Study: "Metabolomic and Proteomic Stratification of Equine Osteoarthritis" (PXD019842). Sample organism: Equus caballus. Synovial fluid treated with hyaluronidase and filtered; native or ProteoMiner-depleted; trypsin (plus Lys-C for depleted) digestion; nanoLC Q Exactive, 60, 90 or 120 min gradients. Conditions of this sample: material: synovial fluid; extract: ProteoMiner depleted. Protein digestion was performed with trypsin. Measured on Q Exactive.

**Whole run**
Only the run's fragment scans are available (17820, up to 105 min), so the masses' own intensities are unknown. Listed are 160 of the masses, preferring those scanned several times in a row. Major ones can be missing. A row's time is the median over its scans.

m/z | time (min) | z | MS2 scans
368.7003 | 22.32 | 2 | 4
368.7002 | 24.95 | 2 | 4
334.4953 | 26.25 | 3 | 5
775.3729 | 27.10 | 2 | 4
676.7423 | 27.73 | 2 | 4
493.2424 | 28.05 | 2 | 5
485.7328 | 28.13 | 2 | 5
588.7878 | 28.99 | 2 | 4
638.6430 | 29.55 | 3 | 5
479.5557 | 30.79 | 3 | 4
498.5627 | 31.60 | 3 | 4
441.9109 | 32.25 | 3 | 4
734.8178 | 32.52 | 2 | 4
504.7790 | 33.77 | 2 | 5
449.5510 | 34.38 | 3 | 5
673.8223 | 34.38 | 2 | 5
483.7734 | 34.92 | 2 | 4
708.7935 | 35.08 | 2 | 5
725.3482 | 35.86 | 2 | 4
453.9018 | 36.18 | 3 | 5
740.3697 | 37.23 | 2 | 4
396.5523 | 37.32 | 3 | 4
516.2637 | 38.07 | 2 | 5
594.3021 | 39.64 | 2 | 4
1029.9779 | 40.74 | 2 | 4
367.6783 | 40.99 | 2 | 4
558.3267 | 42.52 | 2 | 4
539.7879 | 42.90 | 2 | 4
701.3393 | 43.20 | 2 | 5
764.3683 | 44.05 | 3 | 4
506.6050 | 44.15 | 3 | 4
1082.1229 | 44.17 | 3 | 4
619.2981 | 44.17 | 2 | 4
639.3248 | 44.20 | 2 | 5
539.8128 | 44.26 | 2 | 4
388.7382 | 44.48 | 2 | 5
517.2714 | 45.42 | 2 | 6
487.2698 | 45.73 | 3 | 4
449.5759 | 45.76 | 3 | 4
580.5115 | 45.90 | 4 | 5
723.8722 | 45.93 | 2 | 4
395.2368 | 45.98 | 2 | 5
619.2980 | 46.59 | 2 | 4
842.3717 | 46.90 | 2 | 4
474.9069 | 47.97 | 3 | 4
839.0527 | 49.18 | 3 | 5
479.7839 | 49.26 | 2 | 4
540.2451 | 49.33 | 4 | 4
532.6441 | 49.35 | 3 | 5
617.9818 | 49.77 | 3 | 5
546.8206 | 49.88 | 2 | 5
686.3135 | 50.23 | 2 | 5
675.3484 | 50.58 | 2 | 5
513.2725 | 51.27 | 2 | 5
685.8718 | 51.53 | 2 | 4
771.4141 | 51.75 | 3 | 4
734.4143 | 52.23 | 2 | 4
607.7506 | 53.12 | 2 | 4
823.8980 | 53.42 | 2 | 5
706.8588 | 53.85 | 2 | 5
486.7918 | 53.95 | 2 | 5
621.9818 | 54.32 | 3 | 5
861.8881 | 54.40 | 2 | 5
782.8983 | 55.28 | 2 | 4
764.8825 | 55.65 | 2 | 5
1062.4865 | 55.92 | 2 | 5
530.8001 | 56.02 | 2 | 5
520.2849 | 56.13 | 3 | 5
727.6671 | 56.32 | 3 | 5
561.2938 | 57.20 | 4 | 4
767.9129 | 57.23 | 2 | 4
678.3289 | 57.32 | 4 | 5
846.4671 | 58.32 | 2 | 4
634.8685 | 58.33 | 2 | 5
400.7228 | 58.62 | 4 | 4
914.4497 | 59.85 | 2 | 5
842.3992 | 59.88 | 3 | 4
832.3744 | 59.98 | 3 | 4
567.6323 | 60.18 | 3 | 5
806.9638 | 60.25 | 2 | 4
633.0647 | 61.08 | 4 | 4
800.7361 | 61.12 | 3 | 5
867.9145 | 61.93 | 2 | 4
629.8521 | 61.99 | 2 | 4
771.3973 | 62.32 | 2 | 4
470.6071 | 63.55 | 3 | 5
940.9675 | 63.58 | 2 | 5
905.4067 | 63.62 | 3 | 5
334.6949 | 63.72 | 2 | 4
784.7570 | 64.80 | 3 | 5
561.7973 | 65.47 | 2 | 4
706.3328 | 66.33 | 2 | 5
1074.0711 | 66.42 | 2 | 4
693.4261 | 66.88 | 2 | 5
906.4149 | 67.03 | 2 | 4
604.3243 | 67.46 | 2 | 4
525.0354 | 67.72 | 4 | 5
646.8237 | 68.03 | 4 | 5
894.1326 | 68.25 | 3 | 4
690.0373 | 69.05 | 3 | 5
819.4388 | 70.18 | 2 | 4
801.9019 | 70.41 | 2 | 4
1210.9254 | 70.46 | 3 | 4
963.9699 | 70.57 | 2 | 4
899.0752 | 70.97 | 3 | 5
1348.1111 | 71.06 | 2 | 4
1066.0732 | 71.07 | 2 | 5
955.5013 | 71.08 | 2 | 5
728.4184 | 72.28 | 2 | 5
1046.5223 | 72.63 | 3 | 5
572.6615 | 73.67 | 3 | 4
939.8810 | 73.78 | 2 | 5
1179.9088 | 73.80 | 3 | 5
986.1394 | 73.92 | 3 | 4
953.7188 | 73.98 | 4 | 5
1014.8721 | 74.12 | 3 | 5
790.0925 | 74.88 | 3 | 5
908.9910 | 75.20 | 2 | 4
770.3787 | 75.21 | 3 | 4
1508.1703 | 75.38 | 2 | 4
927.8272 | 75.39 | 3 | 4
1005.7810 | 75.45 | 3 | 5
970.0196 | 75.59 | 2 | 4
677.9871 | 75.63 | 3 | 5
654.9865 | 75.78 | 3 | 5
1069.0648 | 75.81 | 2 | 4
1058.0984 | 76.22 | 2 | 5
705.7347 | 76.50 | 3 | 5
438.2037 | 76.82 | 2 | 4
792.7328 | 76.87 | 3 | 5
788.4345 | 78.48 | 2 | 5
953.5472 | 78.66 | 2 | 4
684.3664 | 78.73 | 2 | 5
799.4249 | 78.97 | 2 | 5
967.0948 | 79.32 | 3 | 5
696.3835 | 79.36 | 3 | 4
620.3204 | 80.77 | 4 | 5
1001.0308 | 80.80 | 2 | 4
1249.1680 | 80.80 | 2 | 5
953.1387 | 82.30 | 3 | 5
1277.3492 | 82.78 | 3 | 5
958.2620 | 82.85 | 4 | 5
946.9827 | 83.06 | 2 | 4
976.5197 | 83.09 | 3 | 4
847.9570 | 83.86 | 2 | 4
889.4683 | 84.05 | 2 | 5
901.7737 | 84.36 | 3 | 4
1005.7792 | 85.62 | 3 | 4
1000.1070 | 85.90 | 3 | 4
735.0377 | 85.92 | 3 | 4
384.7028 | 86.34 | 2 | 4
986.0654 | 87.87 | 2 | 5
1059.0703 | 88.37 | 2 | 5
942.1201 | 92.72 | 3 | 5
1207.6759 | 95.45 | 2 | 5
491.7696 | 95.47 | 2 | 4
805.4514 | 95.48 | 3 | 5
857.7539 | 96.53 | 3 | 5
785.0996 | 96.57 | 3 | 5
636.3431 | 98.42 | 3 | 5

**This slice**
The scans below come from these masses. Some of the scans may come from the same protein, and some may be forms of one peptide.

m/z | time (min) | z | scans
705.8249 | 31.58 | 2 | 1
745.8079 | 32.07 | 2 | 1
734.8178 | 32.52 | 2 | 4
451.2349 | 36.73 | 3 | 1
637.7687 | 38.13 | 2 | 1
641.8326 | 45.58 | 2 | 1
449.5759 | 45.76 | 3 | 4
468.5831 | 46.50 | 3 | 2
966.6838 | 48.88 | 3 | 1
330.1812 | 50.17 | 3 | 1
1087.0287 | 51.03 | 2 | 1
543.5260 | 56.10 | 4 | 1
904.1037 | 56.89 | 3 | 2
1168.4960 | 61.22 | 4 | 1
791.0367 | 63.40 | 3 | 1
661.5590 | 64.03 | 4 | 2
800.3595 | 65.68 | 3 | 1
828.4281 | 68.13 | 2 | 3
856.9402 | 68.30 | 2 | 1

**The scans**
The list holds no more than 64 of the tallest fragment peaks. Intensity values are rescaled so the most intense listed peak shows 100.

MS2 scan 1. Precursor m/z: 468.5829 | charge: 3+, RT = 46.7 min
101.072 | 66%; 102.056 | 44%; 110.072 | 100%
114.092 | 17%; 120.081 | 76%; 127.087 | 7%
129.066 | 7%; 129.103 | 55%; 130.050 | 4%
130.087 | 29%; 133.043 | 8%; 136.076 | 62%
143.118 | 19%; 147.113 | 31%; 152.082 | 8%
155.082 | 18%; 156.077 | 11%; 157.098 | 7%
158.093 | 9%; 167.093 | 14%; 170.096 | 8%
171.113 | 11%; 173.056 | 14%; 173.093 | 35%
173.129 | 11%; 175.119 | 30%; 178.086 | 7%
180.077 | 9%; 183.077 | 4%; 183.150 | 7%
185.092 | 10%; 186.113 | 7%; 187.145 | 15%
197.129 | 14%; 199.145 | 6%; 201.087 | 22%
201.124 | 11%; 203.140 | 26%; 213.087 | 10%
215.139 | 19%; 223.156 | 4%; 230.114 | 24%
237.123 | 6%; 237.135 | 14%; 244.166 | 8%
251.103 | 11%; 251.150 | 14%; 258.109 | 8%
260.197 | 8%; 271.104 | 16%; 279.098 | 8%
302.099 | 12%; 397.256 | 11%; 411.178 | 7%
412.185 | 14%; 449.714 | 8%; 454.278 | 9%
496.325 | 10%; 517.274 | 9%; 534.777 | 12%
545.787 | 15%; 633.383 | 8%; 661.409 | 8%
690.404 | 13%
What each peak is: 102.056 imm. E, 110.072 imm. H, 129.103 y1-H2O, 130.087 y1-NH3, 147.113 y1, 173.093 a2, 183.077 b2-H2O, 201.087 b2, 260.197 y2, 302.099 GDE internal, 397.256 y3, 496.325 y4, 517.274 y8++, 545.787 y9++, 690.404 y5
Hits:
* AEIGDEVH[Carbamidomethyl]VHLK, probability 65%
Protein: Ceruloplasmin (CP, F6PQ46), if the peptide is right

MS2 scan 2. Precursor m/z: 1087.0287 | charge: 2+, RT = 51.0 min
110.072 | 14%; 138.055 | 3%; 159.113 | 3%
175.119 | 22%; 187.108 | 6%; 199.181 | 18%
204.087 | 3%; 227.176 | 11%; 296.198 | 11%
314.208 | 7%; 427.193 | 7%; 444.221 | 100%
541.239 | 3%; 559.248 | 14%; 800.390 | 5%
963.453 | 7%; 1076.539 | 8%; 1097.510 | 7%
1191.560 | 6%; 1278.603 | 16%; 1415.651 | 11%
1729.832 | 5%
What each peak is: 110.072 imm. H, 159.113 SV-CO internal, 175.119 y1, 187.108 SV internal, 199.181 a2, 227.176 b2, 296.198 b3-H2O, 314.208 b3, 427.193 y4-NH3, 444.221 y4, 541.239 y5-H2O, 559.248 y5, 800.390 y7, 963.453 y8, 1076.539 y9, 1097.510 b10, 1191.560 y10, 1278.603 y11, 1415.651 y12, 1729.832 b15
Hits:
* LISVDTEHSDIYLQN[Deamidated]GPDR, probability 99%
Protein: Ceruloplasmin (CP, F6PQ46)

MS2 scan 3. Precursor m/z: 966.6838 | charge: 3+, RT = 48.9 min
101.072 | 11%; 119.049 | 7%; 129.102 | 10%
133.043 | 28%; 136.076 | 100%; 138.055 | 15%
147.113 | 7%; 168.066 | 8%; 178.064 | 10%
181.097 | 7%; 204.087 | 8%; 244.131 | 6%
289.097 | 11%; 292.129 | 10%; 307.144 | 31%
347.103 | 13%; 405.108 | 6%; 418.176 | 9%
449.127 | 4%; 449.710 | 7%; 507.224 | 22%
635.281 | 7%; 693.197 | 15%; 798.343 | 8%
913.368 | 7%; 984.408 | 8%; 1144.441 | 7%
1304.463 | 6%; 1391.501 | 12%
What each peak is: 101.072 imm. Q, 129.102 y1-H2O, 133.043 a1, 136.076 imm. Y, 147.113 y1, 289.097 b2, 292.129 YQ internal, 307.144 y2, 347.103 C[Carbamidomethyl]AD internal, 405.108 C[Carbamidomethyl]DE internal, 418.176 y3-H2O, 449.127 b3, 507.224 y4, 635.281 y5, 693.197 b5, 798.343 y6, 913.368 y7, 984.408 y8, 1144.441 y9, 1304.463 y10, 1391.501 y11
Hits:
* C[Carbamidomethyl]QC[Carbamidomethyl]DELC[Carbamidomethyl]SYYQSC[Carbamidomethyl]C[Carbamidomethyl]ADYQAEC[Carbamidomethyl]K, probability 99%
Protein: Vitronectin (VTN, F6V881)

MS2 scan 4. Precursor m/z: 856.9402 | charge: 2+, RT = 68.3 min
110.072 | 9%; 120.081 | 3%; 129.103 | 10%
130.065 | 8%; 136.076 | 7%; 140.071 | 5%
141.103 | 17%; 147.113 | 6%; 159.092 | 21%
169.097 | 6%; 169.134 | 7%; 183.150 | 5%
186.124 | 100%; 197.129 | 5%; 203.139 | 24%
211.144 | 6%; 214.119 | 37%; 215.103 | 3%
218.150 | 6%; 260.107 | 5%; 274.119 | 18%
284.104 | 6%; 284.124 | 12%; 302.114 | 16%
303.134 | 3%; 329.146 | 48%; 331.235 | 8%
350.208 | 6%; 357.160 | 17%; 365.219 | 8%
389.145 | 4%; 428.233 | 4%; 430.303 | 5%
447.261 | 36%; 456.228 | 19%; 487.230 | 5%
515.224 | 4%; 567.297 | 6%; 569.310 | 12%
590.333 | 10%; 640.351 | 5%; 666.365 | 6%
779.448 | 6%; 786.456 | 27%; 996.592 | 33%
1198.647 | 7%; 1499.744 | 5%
What each peak is: 129.103 y1-H2O, 147.113 y1, 159.092 imm. W, 169.134 PV-CO internal, 183.150 PL-CO internal, 186.124 a2, 197.129 PV internal, 211.144 PL internal, 214.119 b2, 215.103 VD internal, 218.150 y2, 260.107 VC[Carbamidomethyl] internal, 274.119 WS internal, 302.114 DW internal, 329.146 b3, 331.235 y3, 357.160 PVC[Carbamidomethyl] internal, 389.145 DWS internal, 430.303 y4, 456.228 PVC[Carbamidomethyl]V internal, 487.230 a4, 515.224 b4, 567.297 PLPVC[Carbamidomethyl] internal, 569.310 PVC[Carbamidomethyl]VI internal, 590.333 y5, 640.351 PVC[Carbamidomethyl]VIA internal, 666.365 PLPVC[Carbamidomethyl]V internal, 786.456 y7, 996.592 y9, 1198.647 y11
Hits:
* [Carbamidomethyl]-GVDWSDPLPVC[Carbamidomethyl]VIAK, probability 75%
Protein: Complement component 4 binding protein alpha (C4BPA, A0A3Q2HVB6), if the peptide is right

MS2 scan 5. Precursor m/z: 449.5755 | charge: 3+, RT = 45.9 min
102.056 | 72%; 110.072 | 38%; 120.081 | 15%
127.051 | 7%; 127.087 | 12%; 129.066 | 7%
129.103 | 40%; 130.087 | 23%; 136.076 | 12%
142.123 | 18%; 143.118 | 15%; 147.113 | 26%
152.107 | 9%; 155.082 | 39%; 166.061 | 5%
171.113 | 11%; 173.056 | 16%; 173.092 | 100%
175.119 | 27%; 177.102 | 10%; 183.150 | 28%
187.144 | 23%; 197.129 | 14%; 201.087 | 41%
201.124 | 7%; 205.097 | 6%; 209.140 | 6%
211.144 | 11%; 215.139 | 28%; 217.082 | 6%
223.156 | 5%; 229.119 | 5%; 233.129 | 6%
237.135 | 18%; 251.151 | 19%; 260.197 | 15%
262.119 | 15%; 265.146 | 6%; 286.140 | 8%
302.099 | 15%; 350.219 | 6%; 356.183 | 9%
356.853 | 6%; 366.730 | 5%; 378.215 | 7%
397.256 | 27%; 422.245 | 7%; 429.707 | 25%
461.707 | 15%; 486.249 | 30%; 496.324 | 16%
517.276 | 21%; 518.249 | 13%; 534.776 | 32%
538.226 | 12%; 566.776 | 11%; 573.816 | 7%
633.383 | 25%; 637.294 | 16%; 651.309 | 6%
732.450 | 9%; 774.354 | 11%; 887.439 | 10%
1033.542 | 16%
What each peak is: 102.056 imm. E, 110.072 imm. H, 129.103 y1-H2O, 130.087 y1-NH3, 147.113 y1, 173.092 a2, 201.087 b2, 260.197 y2, 286.140 IGD internal, 302.099 GDE internal, 350.219 VHL internal, 366.730 y6++, 397.256 y3, 422.245 y7-H2O++, 496.324 y4, 517.276 y9++, 573.816 y10++, 633.383 y5, 732.450 y6, 1033.542 y9
Hits:
* AEIGDEVHVHLK, probability 99%
Protein: Ceruloplasmin (CP, F6PQ46)

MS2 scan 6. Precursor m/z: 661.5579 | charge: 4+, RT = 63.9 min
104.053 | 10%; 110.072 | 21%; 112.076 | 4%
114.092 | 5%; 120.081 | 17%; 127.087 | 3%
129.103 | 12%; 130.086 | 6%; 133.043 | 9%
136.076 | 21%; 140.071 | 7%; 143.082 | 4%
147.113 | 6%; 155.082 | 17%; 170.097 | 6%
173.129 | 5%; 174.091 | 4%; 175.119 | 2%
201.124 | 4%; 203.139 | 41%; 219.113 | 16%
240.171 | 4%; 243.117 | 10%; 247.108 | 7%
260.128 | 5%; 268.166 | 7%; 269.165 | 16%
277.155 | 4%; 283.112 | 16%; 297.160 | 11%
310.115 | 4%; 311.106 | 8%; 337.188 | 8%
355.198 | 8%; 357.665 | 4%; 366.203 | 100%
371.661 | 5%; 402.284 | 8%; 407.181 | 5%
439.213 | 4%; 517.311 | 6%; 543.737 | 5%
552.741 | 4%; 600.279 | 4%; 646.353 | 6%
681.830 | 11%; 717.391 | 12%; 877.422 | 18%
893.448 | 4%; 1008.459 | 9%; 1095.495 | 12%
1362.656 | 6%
What each peak is: 104.053 imm. M, 110.072 imm. H, 120.081 imm. F, 129.103 y1-H2O, 130.086 y1-NH3, 133.043 imm. C(cam), 136.076 imm. Y, 147.113 y1, 247.108 b2-CH4SO, 268.166 LPG internal, 283.112 a2, 310.115 N[Deamidated]GH internal, 311.106 b2, 355.198 GSLP internal, 402.284 y3, 439.213 y7++, 517.311 y4, 646.353 y5, 681.830 y12++, 717.391 y6, 877.422 y7, 1008.459 y8, 1095.495 y9, 1362.656 y12
Hits:
* M[Oxidation]YSVN[Deamidated]GHAFGSLPGLSMC[Carbamidomethyl]AEDRVK, probability 90%
Protein: Ceruloplasmin (CP, F6PQ46)

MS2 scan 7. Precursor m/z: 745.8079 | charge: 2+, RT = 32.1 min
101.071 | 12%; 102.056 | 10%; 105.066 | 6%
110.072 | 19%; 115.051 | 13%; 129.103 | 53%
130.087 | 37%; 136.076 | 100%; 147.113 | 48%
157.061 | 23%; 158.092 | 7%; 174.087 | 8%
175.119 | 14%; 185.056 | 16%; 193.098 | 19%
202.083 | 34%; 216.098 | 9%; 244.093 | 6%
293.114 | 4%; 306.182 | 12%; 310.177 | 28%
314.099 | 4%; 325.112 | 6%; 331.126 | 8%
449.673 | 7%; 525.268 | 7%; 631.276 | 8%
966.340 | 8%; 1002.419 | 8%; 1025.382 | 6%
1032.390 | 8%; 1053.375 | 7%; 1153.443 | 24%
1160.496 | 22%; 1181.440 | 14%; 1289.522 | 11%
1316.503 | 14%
What each peak is: 101.071 imm. Q, 102.056 imm. E, 129.103 y1-H2O, 130.087 y1-NH3, 136.076 imm. Y, 147.113 y1, 174.087 a2, 185.056 b2-NH3, 202.083 b2, 216.098 SQ internal, 244.093 NE internal, 310.177 y2, 314.099 b3-NH3, 331.126 b3, 525.268 y4, 966.340 b8, 1002.419 y7, 1025.382 a9, 1053.375 b9, 1153.443 a10, 1160.496 y9, 1181.440 b10, 1289.522 y10
Hits:
* SNEGTYYESQYK and a sodium ion in place of a proton (+21.982 Da), position not fixed by the fragments, probability 90%
Protein: Ceruloplasmin (CP, F6PQ46)

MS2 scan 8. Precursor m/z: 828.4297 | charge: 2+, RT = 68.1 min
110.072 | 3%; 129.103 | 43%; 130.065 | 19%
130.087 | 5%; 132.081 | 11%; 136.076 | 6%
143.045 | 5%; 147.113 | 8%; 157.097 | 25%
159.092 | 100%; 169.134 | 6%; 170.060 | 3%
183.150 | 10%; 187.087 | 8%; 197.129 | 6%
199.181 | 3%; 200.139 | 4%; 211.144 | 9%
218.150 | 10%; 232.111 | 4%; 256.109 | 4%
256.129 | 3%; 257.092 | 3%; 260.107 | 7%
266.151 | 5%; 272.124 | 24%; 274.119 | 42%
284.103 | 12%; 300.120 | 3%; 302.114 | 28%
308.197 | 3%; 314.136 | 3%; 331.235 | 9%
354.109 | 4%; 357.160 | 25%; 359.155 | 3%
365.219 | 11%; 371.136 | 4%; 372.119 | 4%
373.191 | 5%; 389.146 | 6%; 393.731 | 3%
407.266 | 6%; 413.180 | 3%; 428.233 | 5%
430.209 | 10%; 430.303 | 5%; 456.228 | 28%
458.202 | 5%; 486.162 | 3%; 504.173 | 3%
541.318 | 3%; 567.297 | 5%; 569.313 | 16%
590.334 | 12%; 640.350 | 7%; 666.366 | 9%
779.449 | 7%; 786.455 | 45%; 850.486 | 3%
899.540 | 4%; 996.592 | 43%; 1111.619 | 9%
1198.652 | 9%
What each peak is: 129.103 a2, 130.087 y1-NH3, 147.113 y1, 157.097 b2, 159.092 imm. W, 169.134 PV-CO internal, 183.150 PL-CO internal, 197.129 PV internal, 200.139 y2-H2O, 211.144 PL internal, 218.150 y2, 232.111 VC[Carbamidomethyl]-CO internal, 256.109 WS-H2O internal, 260.107 VC[Carbamidomethyl] internal, 272.124 b3, 274.119 WS internal, 300.120 SDP internal, 302.114 DW internal, 308.197 PLP internal, 331.235 y3, 357.160 PVC[Carbamidomethyl] internal, 371.136 DWS-H2O internal, 373.191 C[Carbamidomethyl]VI internal, 389.146 DWS internal, 393.731 y7++, 407.266 PLPV internal, 430.209 a4, 430.303 y4, 456.228 PVC[Carbamidomethyl]V internal, 458.202 b4, 504.173 DWSD internal, 567.297 PLPVC[Carbamidomethyl] internal, 569.313 PVC[Carbamidomethyl]VI internal, 590.334 y5, 640.350 PVC[Carbamidomethyl]VIA internal, 666.366 PLPVC[Carbamidomethyl]V internal, 786.455 y7, 899.540 y8, 996.592 y9, 1111.619 y10, 1198.652 y11
Hits:
* GVDWSDPLPVC[Carbamidomethyl]VIAK, probability 99%
Protein: Complement component 4 binding protein alpha (C4BPA, A0A3Q2HVB6)

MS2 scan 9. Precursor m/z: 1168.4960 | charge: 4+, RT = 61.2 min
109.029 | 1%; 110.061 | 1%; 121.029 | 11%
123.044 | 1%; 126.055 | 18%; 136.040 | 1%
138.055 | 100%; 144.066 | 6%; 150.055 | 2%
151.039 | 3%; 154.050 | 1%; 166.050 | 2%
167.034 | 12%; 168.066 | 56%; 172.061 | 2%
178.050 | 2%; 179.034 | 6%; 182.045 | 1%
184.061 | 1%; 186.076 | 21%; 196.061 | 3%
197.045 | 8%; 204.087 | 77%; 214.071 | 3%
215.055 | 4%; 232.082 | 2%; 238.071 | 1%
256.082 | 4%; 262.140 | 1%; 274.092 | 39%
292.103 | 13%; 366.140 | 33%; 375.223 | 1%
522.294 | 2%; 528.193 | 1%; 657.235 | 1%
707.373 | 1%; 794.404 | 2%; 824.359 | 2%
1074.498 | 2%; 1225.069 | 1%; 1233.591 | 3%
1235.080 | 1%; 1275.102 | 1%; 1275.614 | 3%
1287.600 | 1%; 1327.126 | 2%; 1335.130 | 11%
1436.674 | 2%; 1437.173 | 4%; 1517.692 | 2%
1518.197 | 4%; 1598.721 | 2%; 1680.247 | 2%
What each peak is: 138.055 HexNAc fragment, 144.066 HexNAc fragment, 168.066 HexNAc-2H2O, 186.076 HexNAc-H2O, 204.087 HexNAc, 262.140 y2, 274.092 NeuAc-H2O, 292.103 NeuAc, 366.140 HexHexNAc, 375.223 y3, 522.294 y4, 528.193 Hex2HexNAc, 657.235 HexHexNAcNeuAc, 707.373 y6, 794.404 y7, 824.359 b6, 1074.498 b8, 1233.591 Y0++, 1335.130 Y1++, 1436.674 Y2++, 1437.173 Y2++ isotope, 1517.692 Y3++, 1518.197 Y3++ isotope, 1598.721 Y4++
Hits:
* WEEELHHLQEQN[Glycan:HexNAc4Hex5NeuAc2]VSNAFLDK, probability 90%
Protein: Ceruloplasmin (CP, F6PQ46)

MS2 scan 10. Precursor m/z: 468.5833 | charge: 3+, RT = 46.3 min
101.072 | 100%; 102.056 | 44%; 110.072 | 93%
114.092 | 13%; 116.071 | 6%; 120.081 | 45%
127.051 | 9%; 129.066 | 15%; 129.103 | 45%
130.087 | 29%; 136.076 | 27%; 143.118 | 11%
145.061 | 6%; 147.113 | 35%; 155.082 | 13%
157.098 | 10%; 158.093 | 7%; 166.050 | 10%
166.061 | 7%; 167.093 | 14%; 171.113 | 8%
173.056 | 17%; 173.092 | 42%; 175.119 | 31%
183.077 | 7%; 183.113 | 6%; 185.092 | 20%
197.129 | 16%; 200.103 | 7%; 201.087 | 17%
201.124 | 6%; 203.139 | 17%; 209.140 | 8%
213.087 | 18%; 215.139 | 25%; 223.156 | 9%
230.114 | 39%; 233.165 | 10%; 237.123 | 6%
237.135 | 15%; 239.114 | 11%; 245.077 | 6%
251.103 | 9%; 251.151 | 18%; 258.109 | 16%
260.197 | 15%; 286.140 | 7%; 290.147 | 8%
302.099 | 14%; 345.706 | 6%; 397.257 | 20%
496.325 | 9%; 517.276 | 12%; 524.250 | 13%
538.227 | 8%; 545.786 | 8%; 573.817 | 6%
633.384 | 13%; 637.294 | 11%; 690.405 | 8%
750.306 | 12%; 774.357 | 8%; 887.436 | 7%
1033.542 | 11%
What each peak is: 102.056 imm. E, 110.072 imm. H, 129.103 y1-H2O, 130.087 y1-NH3, 147.113 y1, 173.092 a2, 183.077 b2-H2O, 201.087 b2, 260.197 y2, 286.140 IGD internal, 302.099 GDE internal, 345.706 y5++, 397.257 y3, 496.325 y4, 517.276 y8++, 538.227 DEVH[Carbamidomethyl] internal, 545.786 y9++, 690.405 y5, 1033.542 y8
Hits:
* AEIGDEVH[Carbamidomethyl]VHLK, probability 40%
* [Carbamidomethyl]-AEIGDEVHVHLK, probability 25%
The fragments leave the site open.
Protein: Ceruloplasmin (CP, F6PQ46), if the peptide is right

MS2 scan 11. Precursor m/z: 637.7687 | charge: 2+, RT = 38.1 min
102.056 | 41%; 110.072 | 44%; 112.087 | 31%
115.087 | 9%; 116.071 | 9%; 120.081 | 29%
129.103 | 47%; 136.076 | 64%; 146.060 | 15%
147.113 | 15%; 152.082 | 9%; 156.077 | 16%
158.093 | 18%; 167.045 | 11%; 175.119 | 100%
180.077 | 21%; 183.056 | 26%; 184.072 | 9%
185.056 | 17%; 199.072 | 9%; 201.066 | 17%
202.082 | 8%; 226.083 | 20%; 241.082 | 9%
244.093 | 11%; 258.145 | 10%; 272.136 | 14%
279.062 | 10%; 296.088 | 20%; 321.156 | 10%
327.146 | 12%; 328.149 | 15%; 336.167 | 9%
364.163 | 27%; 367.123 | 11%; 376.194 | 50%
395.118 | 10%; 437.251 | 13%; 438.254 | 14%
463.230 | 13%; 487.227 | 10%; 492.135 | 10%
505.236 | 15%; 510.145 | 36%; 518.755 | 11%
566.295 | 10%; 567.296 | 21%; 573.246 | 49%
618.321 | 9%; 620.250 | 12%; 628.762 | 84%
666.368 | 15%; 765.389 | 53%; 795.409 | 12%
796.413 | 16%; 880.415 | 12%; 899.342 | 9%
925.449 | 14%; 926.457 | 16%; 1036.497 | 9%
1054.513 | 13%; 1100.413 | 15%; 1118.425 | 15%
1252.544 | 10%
What each peak is: 102.056 a1, 112.087 imm. R-NH3, 120.081 imm. F, 158.093 y1-NH3, 175.119 y1, 184.072 SN-H2O internal, 202.082 SN internal, 226.083 b2-H2O, 244.093 b2, 272.136 y2-NH3, 367.123 a3, 376.194 y3, 395.118 b3, 487.227 y4-H2O, 492.135 b4-H2O, 505.236 y4, 510.145 b4, 573.246 y9++, 618.321 y5, 628.762 precursor-H2O++, 765.389 y6, 880.415 y7, 899.342 b7, 1100.413 b9
Hits:
* ENEDFLESNR, carrying a sodium ion in place of a proton (+21.982 Da) at an undetermined site, probability 90%
Protein: Ceruloplasmin (CP, F6PQ46)

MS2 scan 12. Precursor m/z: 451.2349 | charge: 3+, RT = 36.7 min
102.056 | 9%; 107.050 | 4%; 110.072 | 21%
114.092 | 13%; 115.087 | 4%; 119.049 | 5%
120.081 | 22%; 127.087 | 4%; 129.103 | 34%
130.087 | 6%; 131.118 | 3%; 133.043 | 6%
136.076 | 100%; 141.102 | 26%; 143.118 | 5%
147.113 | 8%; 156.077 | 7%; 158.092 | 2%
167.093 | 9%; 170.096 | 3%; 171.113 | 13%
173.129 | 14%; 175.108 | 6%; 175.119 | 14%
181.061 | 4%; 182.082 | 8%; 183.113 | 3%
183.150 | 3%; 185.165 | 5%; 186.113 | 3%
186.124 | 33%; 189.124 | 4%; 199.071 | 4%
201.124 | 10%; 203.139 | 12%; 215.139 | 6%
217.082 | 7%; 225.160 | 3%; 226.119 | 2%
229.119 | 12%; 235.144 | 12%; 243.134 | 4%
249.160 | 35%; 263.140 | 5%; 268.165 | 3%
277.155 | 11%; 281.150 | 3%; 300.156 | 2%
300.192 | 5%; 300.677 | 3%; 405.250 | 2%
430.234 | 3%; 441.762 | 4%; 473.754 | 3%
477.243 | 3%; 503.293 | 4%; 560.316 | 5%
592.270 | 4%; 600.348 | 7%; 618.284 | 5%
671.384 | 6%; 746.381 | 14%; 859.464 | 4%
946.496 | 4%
What each peak is: 102.056 imm. E, 129.103 y1-H2O, 130.087 y1-NH3, 136.076 imm. Y, 147.113 y1, 249.160 a2, 277.155 b2, 300.156 LGE internal, 430.234 y7++, 473.754 y8++, 560.316 y4, 746.381 y6, 859.464 y7, 946.496 y8
Hits:
* YLESLGEEQRK, probability 99%
Protein: Nucleobindin-1 (NUCB1, A0A3Q2KN19)

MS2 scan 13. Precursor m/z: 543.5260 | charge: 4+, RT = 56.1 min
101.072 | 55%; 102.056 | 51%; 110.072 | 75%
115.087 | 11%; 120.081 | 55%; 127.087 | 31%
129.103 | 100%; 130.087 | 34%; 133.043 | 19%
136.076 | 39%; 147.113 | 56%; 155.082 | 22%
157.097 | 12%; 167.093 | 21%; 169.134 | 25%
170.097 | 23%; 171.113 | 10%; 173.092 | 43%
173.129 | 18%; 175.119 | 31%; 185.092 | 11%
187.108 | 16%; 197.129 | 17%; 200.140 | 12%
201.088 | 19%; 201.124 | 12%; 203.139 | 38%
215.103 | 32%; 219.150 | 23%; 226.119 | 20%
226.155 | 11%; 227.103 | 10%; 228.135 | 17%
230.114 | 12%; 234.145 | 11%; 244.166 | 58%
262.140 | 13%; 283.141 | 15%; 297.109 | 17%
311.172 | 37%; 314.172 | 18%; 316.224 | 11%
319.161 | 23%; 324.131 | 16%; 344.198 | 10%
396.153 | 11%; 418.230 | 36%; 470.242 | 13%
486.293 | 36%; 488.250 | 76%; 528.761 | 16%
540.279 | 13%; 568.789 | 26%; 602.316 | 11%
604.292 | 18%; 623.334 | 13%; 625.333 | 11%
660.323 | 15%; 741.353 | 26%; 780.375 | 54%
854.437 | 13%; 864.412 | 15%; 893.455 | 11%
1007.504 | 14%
What each peak is: no ion series assigned
Hits: no peptide assigned

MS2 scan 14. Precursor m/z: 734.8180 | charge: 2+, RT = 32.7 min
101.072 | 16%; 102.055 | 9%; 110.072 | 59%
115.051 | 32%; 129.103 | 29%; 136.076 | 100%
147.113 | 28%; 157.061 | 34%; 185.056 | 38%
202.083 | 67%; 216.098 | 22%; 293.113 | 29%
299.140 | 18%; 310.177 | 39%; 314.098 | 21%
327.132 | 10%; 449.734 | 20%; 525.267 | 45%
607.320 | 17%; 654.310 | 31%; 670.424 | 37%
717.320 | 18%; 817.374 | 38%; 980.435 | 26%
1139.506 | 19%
Compared with scan 7, this peptide measures about 21.98 Da lighter. The peaks in common include scan 7's b2, y1, y2 and y4. Shifted by that mass: that scan's y7 to 980.435.
What each peak is: 101.072 imm. Q, 102.055 imm. E, 129.103 y1-H2O, 136.076 imm. Y, 147.113 y1, 185.056 b2-NH3, 202.083 b2, 216.098 SQ internal, 293.113 YE internal, 299.140 YY-CO internal, 310.177 y2, 314.098 b3-NH3, 327.132 YY internal, 525.267 y4, 654.310 y5, 817.374 y6, 980.435 y7
Hits:
* SNEGTYYESQYK, probability 99%
Protein: Ceruloplasmin (CP, F6PQ46)

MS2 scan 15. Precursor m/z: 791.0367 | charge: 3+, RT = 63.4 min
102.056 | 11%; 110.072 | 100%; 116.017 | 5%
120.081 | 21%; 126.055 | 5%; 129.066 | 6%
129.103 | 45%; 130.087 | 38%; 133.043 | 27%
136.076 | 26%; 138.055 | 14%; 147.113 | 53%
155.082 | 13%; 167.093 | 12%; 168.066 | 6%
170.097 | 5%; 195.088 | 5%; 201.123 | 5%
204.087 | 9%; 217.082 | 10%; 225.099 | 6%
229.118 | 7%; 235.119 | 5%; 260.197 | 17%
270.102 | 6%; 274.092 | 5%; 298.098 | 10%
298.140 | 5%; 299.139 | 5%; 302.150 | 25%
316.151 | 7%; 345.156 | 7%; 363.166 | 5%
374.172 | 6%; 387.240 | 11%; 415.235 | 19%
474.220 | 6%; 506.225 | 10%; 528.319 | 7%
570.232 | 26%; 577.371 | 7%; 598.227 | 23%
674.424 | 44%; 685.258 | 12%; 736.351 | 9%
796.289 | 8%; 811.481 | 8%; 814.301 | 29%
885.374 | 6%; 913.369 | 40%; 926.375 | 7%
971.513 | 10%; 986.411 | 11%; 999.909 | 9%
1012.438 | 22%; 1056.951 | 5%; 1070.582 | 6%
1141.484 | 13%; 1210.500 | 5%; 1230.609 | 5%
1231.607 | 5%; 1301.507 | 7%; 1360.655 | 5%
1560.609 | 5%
What each peak is: 102.056 imm. E, 110.072 imm. H, 120.081 imm. F, 129.103 y1-H2O, 130.087 y1-NH3, 133.043 imm. C(cam), 136.076 imm. Y, 147.113 y1, 155.082 PG internal, 167.093 GH-CO internal, 195.088 GH internal, 201.123 EV-CO internal, 217.082 SE internal, 225.099 HS internal, 229.118 EV internal, 235.119 HP internal, 260.197 y2, 270.102 C[Carbamidomethyl]H-CO internal, 298.098 C[Carbamidomethyl]H internal, 298.140 SEV-H2O internal, 302.150 PGF internal, 316.151 SEV internal, 415.235 PGFL internal, 528.319 PGFLL internal, 570.232 a5, 577.371 y5, 598.227 b5, 674.424 y6, 685.258 b6, 796.289 b7-H2O, 811.481 y7, 814.301 b7, 885.374 a8, 913.369 b8, 926.375 b16++, 971.513 y8, 999.909 b17++, 1012.438 b9, 1070.582 y9, 1141.484 b10, 1230.609 y10, 1231.607 y10 isotope, 1301.507 b11, 1560.609 b13
Hits:
* [Gln->pyro-Glu]-QEYGHSEVVEC[Carbamidomethyl]VC[Carbamidomethyl]HPGFLLK, probability 99%
Protein: Complement factor H (CFH, F7E3H8)

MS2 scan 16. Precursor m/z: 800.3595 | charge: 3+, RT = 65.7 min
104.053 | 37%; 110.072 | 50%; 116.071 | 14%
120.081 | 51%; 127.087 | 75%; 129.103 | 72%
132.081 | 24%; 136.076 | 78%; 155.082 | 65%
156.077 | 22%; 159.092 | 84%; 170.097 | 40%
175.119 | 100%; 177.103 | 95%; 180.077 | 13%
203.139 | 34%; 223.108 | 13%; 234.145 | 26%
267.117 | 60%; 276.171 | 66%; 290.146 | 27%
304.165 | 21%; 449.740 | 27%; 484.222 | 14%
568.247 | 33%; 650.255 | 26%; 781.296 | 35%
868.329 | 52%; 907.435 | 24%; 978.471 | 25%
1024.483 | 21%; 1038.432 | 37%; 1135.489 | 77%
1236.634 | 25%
What each peak is: 104.053 imm. M, 110.072 imm. H, 120.081 imm. F, 127.087 PG-CO internal, 136.076 imm. Y, 155.082 PG internal, 175.119 y1, 267.117 a2, 290.146 y2, 568.247 y10++, 650.255 y5, 781.296 y6, 868.329 y7, 1038.432 y9, 1135.489 y10
Hits:
* MYSVNGHAFGSLPGLSMC[Carbamidomethyl]AEDR, probability 90%
Protein: Ceruloplasmin (CP, F6PQ46)

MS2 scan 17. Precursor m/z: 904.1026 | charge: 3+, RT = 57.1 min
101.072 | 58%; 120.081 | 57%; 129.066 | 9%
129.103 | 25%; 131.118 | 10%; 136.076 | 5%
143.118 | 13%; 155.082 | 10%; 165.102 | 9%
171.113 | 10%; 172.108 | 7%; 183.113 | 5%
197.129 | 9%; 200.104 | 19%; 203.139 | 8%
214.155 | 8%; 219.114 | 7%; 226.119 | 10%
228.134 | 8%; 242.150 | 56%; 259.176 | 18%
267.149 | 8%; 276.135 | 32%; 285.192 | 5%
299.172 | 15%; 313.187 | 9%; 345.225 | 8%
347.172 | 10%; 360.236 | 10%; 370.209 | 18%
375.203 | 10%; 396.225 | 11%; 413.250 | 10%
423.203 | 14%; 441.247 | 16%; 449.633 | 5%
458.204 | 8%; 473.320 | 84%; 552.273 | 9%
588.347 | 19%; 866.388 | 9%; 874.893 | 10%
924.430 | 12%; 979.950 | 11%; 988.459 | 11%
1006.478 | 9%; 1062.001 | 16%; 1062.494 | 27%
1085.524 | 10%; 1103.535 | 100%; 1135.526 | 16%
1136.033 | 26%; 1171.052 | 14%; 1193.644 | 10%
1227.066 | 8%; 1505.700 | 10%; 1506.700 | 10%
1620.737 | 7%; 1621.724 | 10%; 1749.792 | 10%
What each peak is: 101.072 a2, 120.081 imm. F, 129.066 b2, 129.103 y1-H2O, 143.118 GL-CO internal, 171.113 GL internal, 172.108 y3-NH3++, 200.104 QA internal, 214.155 a3, 219.114 AF internal, 228.134 QV internal, 242.150 b3, 276.135 FQ internal, 299.172 GLQ internal, 313.187 LQA internal, 347.172 QAF internal, 360.236 y3, 370.209 b4, 375.203 FQV internal, 413.250 a5, 423.203 FFQ internal, 441.247 b5, 473.320 y4, 552.273 y10++, 588.347 y5, 866.388 y15-NH3++, 874.893 y15++, 924.430 y16++, 979.950 y17-NH3++, 988.459 y17++, 1006.478 y9, 1062.001 y18++, 1062.494 y18++ isotope, 1085.524 y10-H2O, 1103.535 y10, 1135.526 y19++, 1136.033 y19++ isotope, 1171.052 y20++, 1505.700 y13, 1506.700 y13 isotope, 1620.737 y14
Hits:
* AGLQAFFQVQDC[Carbamidomethyl]NKPSSEDDIRGK, probability 99%
Protein: Ceruloplasmin (CP, F6PQ46)

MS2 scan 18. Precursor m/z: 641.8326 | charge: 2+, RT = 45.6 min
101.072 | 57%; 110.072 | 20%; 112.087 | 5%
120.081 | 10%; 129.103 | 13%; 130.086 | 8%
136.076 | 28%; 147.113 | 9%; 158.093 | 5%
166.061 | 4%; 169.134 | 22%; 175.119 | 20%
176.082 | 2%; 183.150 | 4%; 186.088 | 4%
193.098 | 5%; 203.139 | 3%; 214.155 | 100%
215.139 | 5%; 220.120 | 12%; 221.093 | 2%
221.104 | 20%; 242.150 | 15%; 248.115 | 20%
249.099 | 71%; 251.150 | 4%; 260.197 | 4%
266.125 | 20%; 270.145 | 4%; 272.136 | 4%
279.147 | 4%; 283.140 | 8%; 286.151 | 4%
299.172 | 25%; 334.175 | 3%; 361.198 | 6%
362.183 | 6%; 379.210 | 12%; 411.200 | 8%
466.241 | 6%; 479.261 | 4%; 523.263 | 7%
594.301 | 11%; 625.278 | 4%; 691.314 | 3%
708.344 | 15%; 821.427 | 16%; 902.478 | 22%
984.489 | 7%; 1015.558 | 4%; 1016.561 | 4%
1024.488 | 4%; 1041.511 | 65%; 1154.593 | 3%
What each peak is: 101.072 a1, 112.087 imm. R-NH3, 136.076 imm. Y, 158.093 a2, 175.119 y1, 186.088 b2, 299.172 b3, 334.175 GIY internal, 821.427 y7, 984.489 y8, 1154.593 y10
Hits:
* QGIYSK[Carbamidomethyl]PGGYR, probability 60%
Protein: Guanylate binding protein 1 (LOC100052081, A0A5F5PZ45), if the peptide is right

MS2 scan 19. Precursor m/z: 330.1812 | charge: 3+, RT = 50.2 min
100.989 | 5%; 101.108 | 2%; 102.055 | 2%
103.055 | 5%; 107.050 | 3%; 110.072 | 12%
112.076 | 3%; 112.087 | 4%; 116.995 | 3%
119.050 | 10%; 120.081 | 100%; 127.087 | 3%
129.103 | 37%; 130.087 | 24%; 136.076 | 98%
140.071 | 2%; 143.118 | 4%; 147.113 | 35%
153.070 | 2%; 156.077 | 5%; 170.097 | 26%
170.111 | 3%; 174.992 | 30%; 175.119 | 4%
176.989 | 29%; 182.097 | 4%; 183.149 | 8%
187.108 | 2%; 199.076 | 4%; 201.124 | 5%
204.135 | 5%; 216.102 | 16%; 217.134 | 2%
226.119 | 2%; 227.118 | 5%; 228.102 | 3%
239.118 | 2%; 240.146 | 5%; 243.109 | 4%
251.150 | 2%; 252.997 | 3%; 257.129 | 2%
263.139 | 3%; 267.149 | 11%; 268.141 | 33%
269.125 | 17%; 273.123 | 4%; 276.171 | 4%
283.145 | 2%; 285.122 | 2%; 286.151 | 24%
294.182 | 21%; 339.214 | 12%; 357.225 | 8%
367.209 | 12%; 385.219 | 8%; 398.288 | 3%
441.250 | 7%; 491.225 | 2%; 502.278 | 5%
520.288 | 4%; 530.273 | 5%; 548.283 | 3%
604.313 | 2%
What each peak is: 101.108 imm. K, 102.055 a1, 112.087 imm. R-NH3, 120.081 imm. F, 129.103 y1-H2O, 130.087 y1-NH3, 136.076 imm. Y, 147.113 y1, 263.139 VY internal, 268.141 b2-H2O, 269.125 b2-NH3, 276.171 y2-H2O, 286.151 b2, 294.182 y2, 357.225 a3, 367.209 b3-H2O, 385.219 b3, 441.250 y3, 520.288 a4, 530.273 b4-H2O, 548.283 b4, 604.313 y4
Hits:
* ERVYFFK, probability 99%
Protein: Vitronectin (VTN, F6V881)

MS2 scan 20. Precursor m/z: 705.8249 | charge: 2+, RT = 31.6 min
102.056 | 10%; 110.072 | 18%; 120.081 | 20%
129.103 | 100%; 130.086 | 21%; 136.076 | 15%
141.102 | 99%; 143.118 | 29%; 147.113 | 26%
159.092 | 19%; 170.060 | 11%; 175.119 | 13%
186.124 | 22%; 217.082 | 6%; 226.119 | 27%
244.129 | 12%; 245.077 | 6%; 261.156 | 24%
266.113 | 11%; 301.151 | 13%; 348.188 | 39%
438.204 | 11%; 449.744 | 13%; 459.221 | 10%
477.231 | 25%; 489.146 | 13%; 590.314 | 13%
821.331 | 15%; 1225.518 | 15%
What each peak is: 102.056 imm. E, 120.081 imm. F, 129.103 y1-H2O, 130.086 y1-NH3, 147.113 y1, 186.124 b1, 244.129 y2-NH3, 261.156 y2, 301.151 b2, 348.188 y3, 459.221 y4-H2O, 477.231 y4, 489.146 DDEE internal, 590.314 y5, 821.331 b6, 1225.518 y10
Hits:
* [Carbamidomethyl]-KDDEEFIESNK, probability 90%
Protein: Ceruloplasmin (CP, F6PQ46)

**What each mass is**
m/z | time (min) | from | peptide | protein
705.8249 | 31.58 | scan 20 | [Carbamidomethyl]-KDDEEFIESNK | Ceruloplasmin (F6PQ46)
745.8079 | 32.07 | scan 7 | SNEGTYYESQYK with a sodium ion in place of a proton (+21.982 Da) (unlocalised) | Ceruloplasmin (F6PQ46)
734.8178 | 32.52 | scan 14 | SNEGTYYESQYK | Ceruloplasmin (F6PQ46)
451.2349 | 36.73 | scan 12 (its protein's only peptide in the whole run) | YLESLGEEQRK | NUCB1 (rests on one peptide)
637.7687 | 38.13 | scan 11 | ENEDFLESNR with a sodium ion in place of a proton (+21.982 Da) (unlocalised) | Ceruloplasmin (F6PQ46)
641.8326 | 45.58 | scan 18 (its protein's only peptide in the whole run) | QGIYSK[Carbamidomethyl]PGGYR (uncertain) | Guanylate binding protein 1 (A0A5F5PZ45), if the peptide is right (rests on one peptide)
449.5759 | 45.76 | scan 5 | AEIGDEVHVHLK | Ceruloplasmin (F6PQ46)
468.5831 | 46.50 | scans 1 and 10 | AEIGDEVH[Carbamidomethyl]VHLK (uncertain) | Ceruloplasmin (F6PQ46), if the peptide is right
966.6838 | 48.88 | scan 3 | C[Carbamidomethyl]QC[Carbamidomethyl]DELC[Carbamidomethyl]SYYQSC[Carbamidomethyl]C[Carbamidomethyl]ADYQAEC[Carbamidomethyl]K | VTN
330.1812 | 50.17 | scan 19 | ERVYFFK | VTN
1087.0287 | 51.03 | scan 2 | LISVDTEHSDIYLQN[Deamidated]GPDR | Ceruloplasmin (F6PQ46)
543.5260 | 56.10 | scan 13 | not assigned | -
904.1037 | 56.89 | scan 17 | AGLQAFFQVQDC[Carbamidomethyl]NKPSSEDDIRGK | Ceruloplasmin (F6PQ46)
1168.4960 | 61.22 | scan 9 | WEEELHHLQEQN[Glycan:HexNAc4Hex5NeuAc2]VSNAFLDK | Ceruloplasmin (F6PQ46)
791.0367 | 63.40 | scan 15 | [Gln->pyro-Glu]-QEYGHSEVVEC[Carbamidomethyl]VC[Carbamidomethyl]HPGFLLK | CFH
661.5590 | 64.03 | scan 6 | M[Oxidation]YSVN[Deamidated]GHAFGSLPGLSMC[Carbamidomethyl]AEDRVK | Ceruloplasmin (F6PQ46)
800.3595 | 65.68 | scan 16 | MYSVNGHAFGSLPGLSMC[Carbamidomethyl]AEDR | Ceruloplasmin (F6PQ46)
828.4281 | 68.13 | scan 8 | GVDWSDPLPVC[Carbamidomethyl]VIAK | C4BPA
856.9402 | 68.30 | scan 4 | [Carbamidomethyl]-GVDWSDPLPVC[Carbamidomethyl]VIAK (uncertain) | C4BPA, if the peptide is right

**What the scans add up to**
- Scans 2, 5, 6, 7, 9, 11, 14, 16, 17 and 20: 9 peptides of Ceruloplasmin (CP, F6PQ46). These scans cover residues 43-61, 98-109, 248-281, 345-368, 484-495, 751-770 and 945-955 of its 1066 residues. Scans 1 and 10 may belong here too.
- Scans 3 and 19: 2 peptides of Vitronectin (VTN, F6V881). These scans cover residues 38-59 and 273-279 of its 485 residues.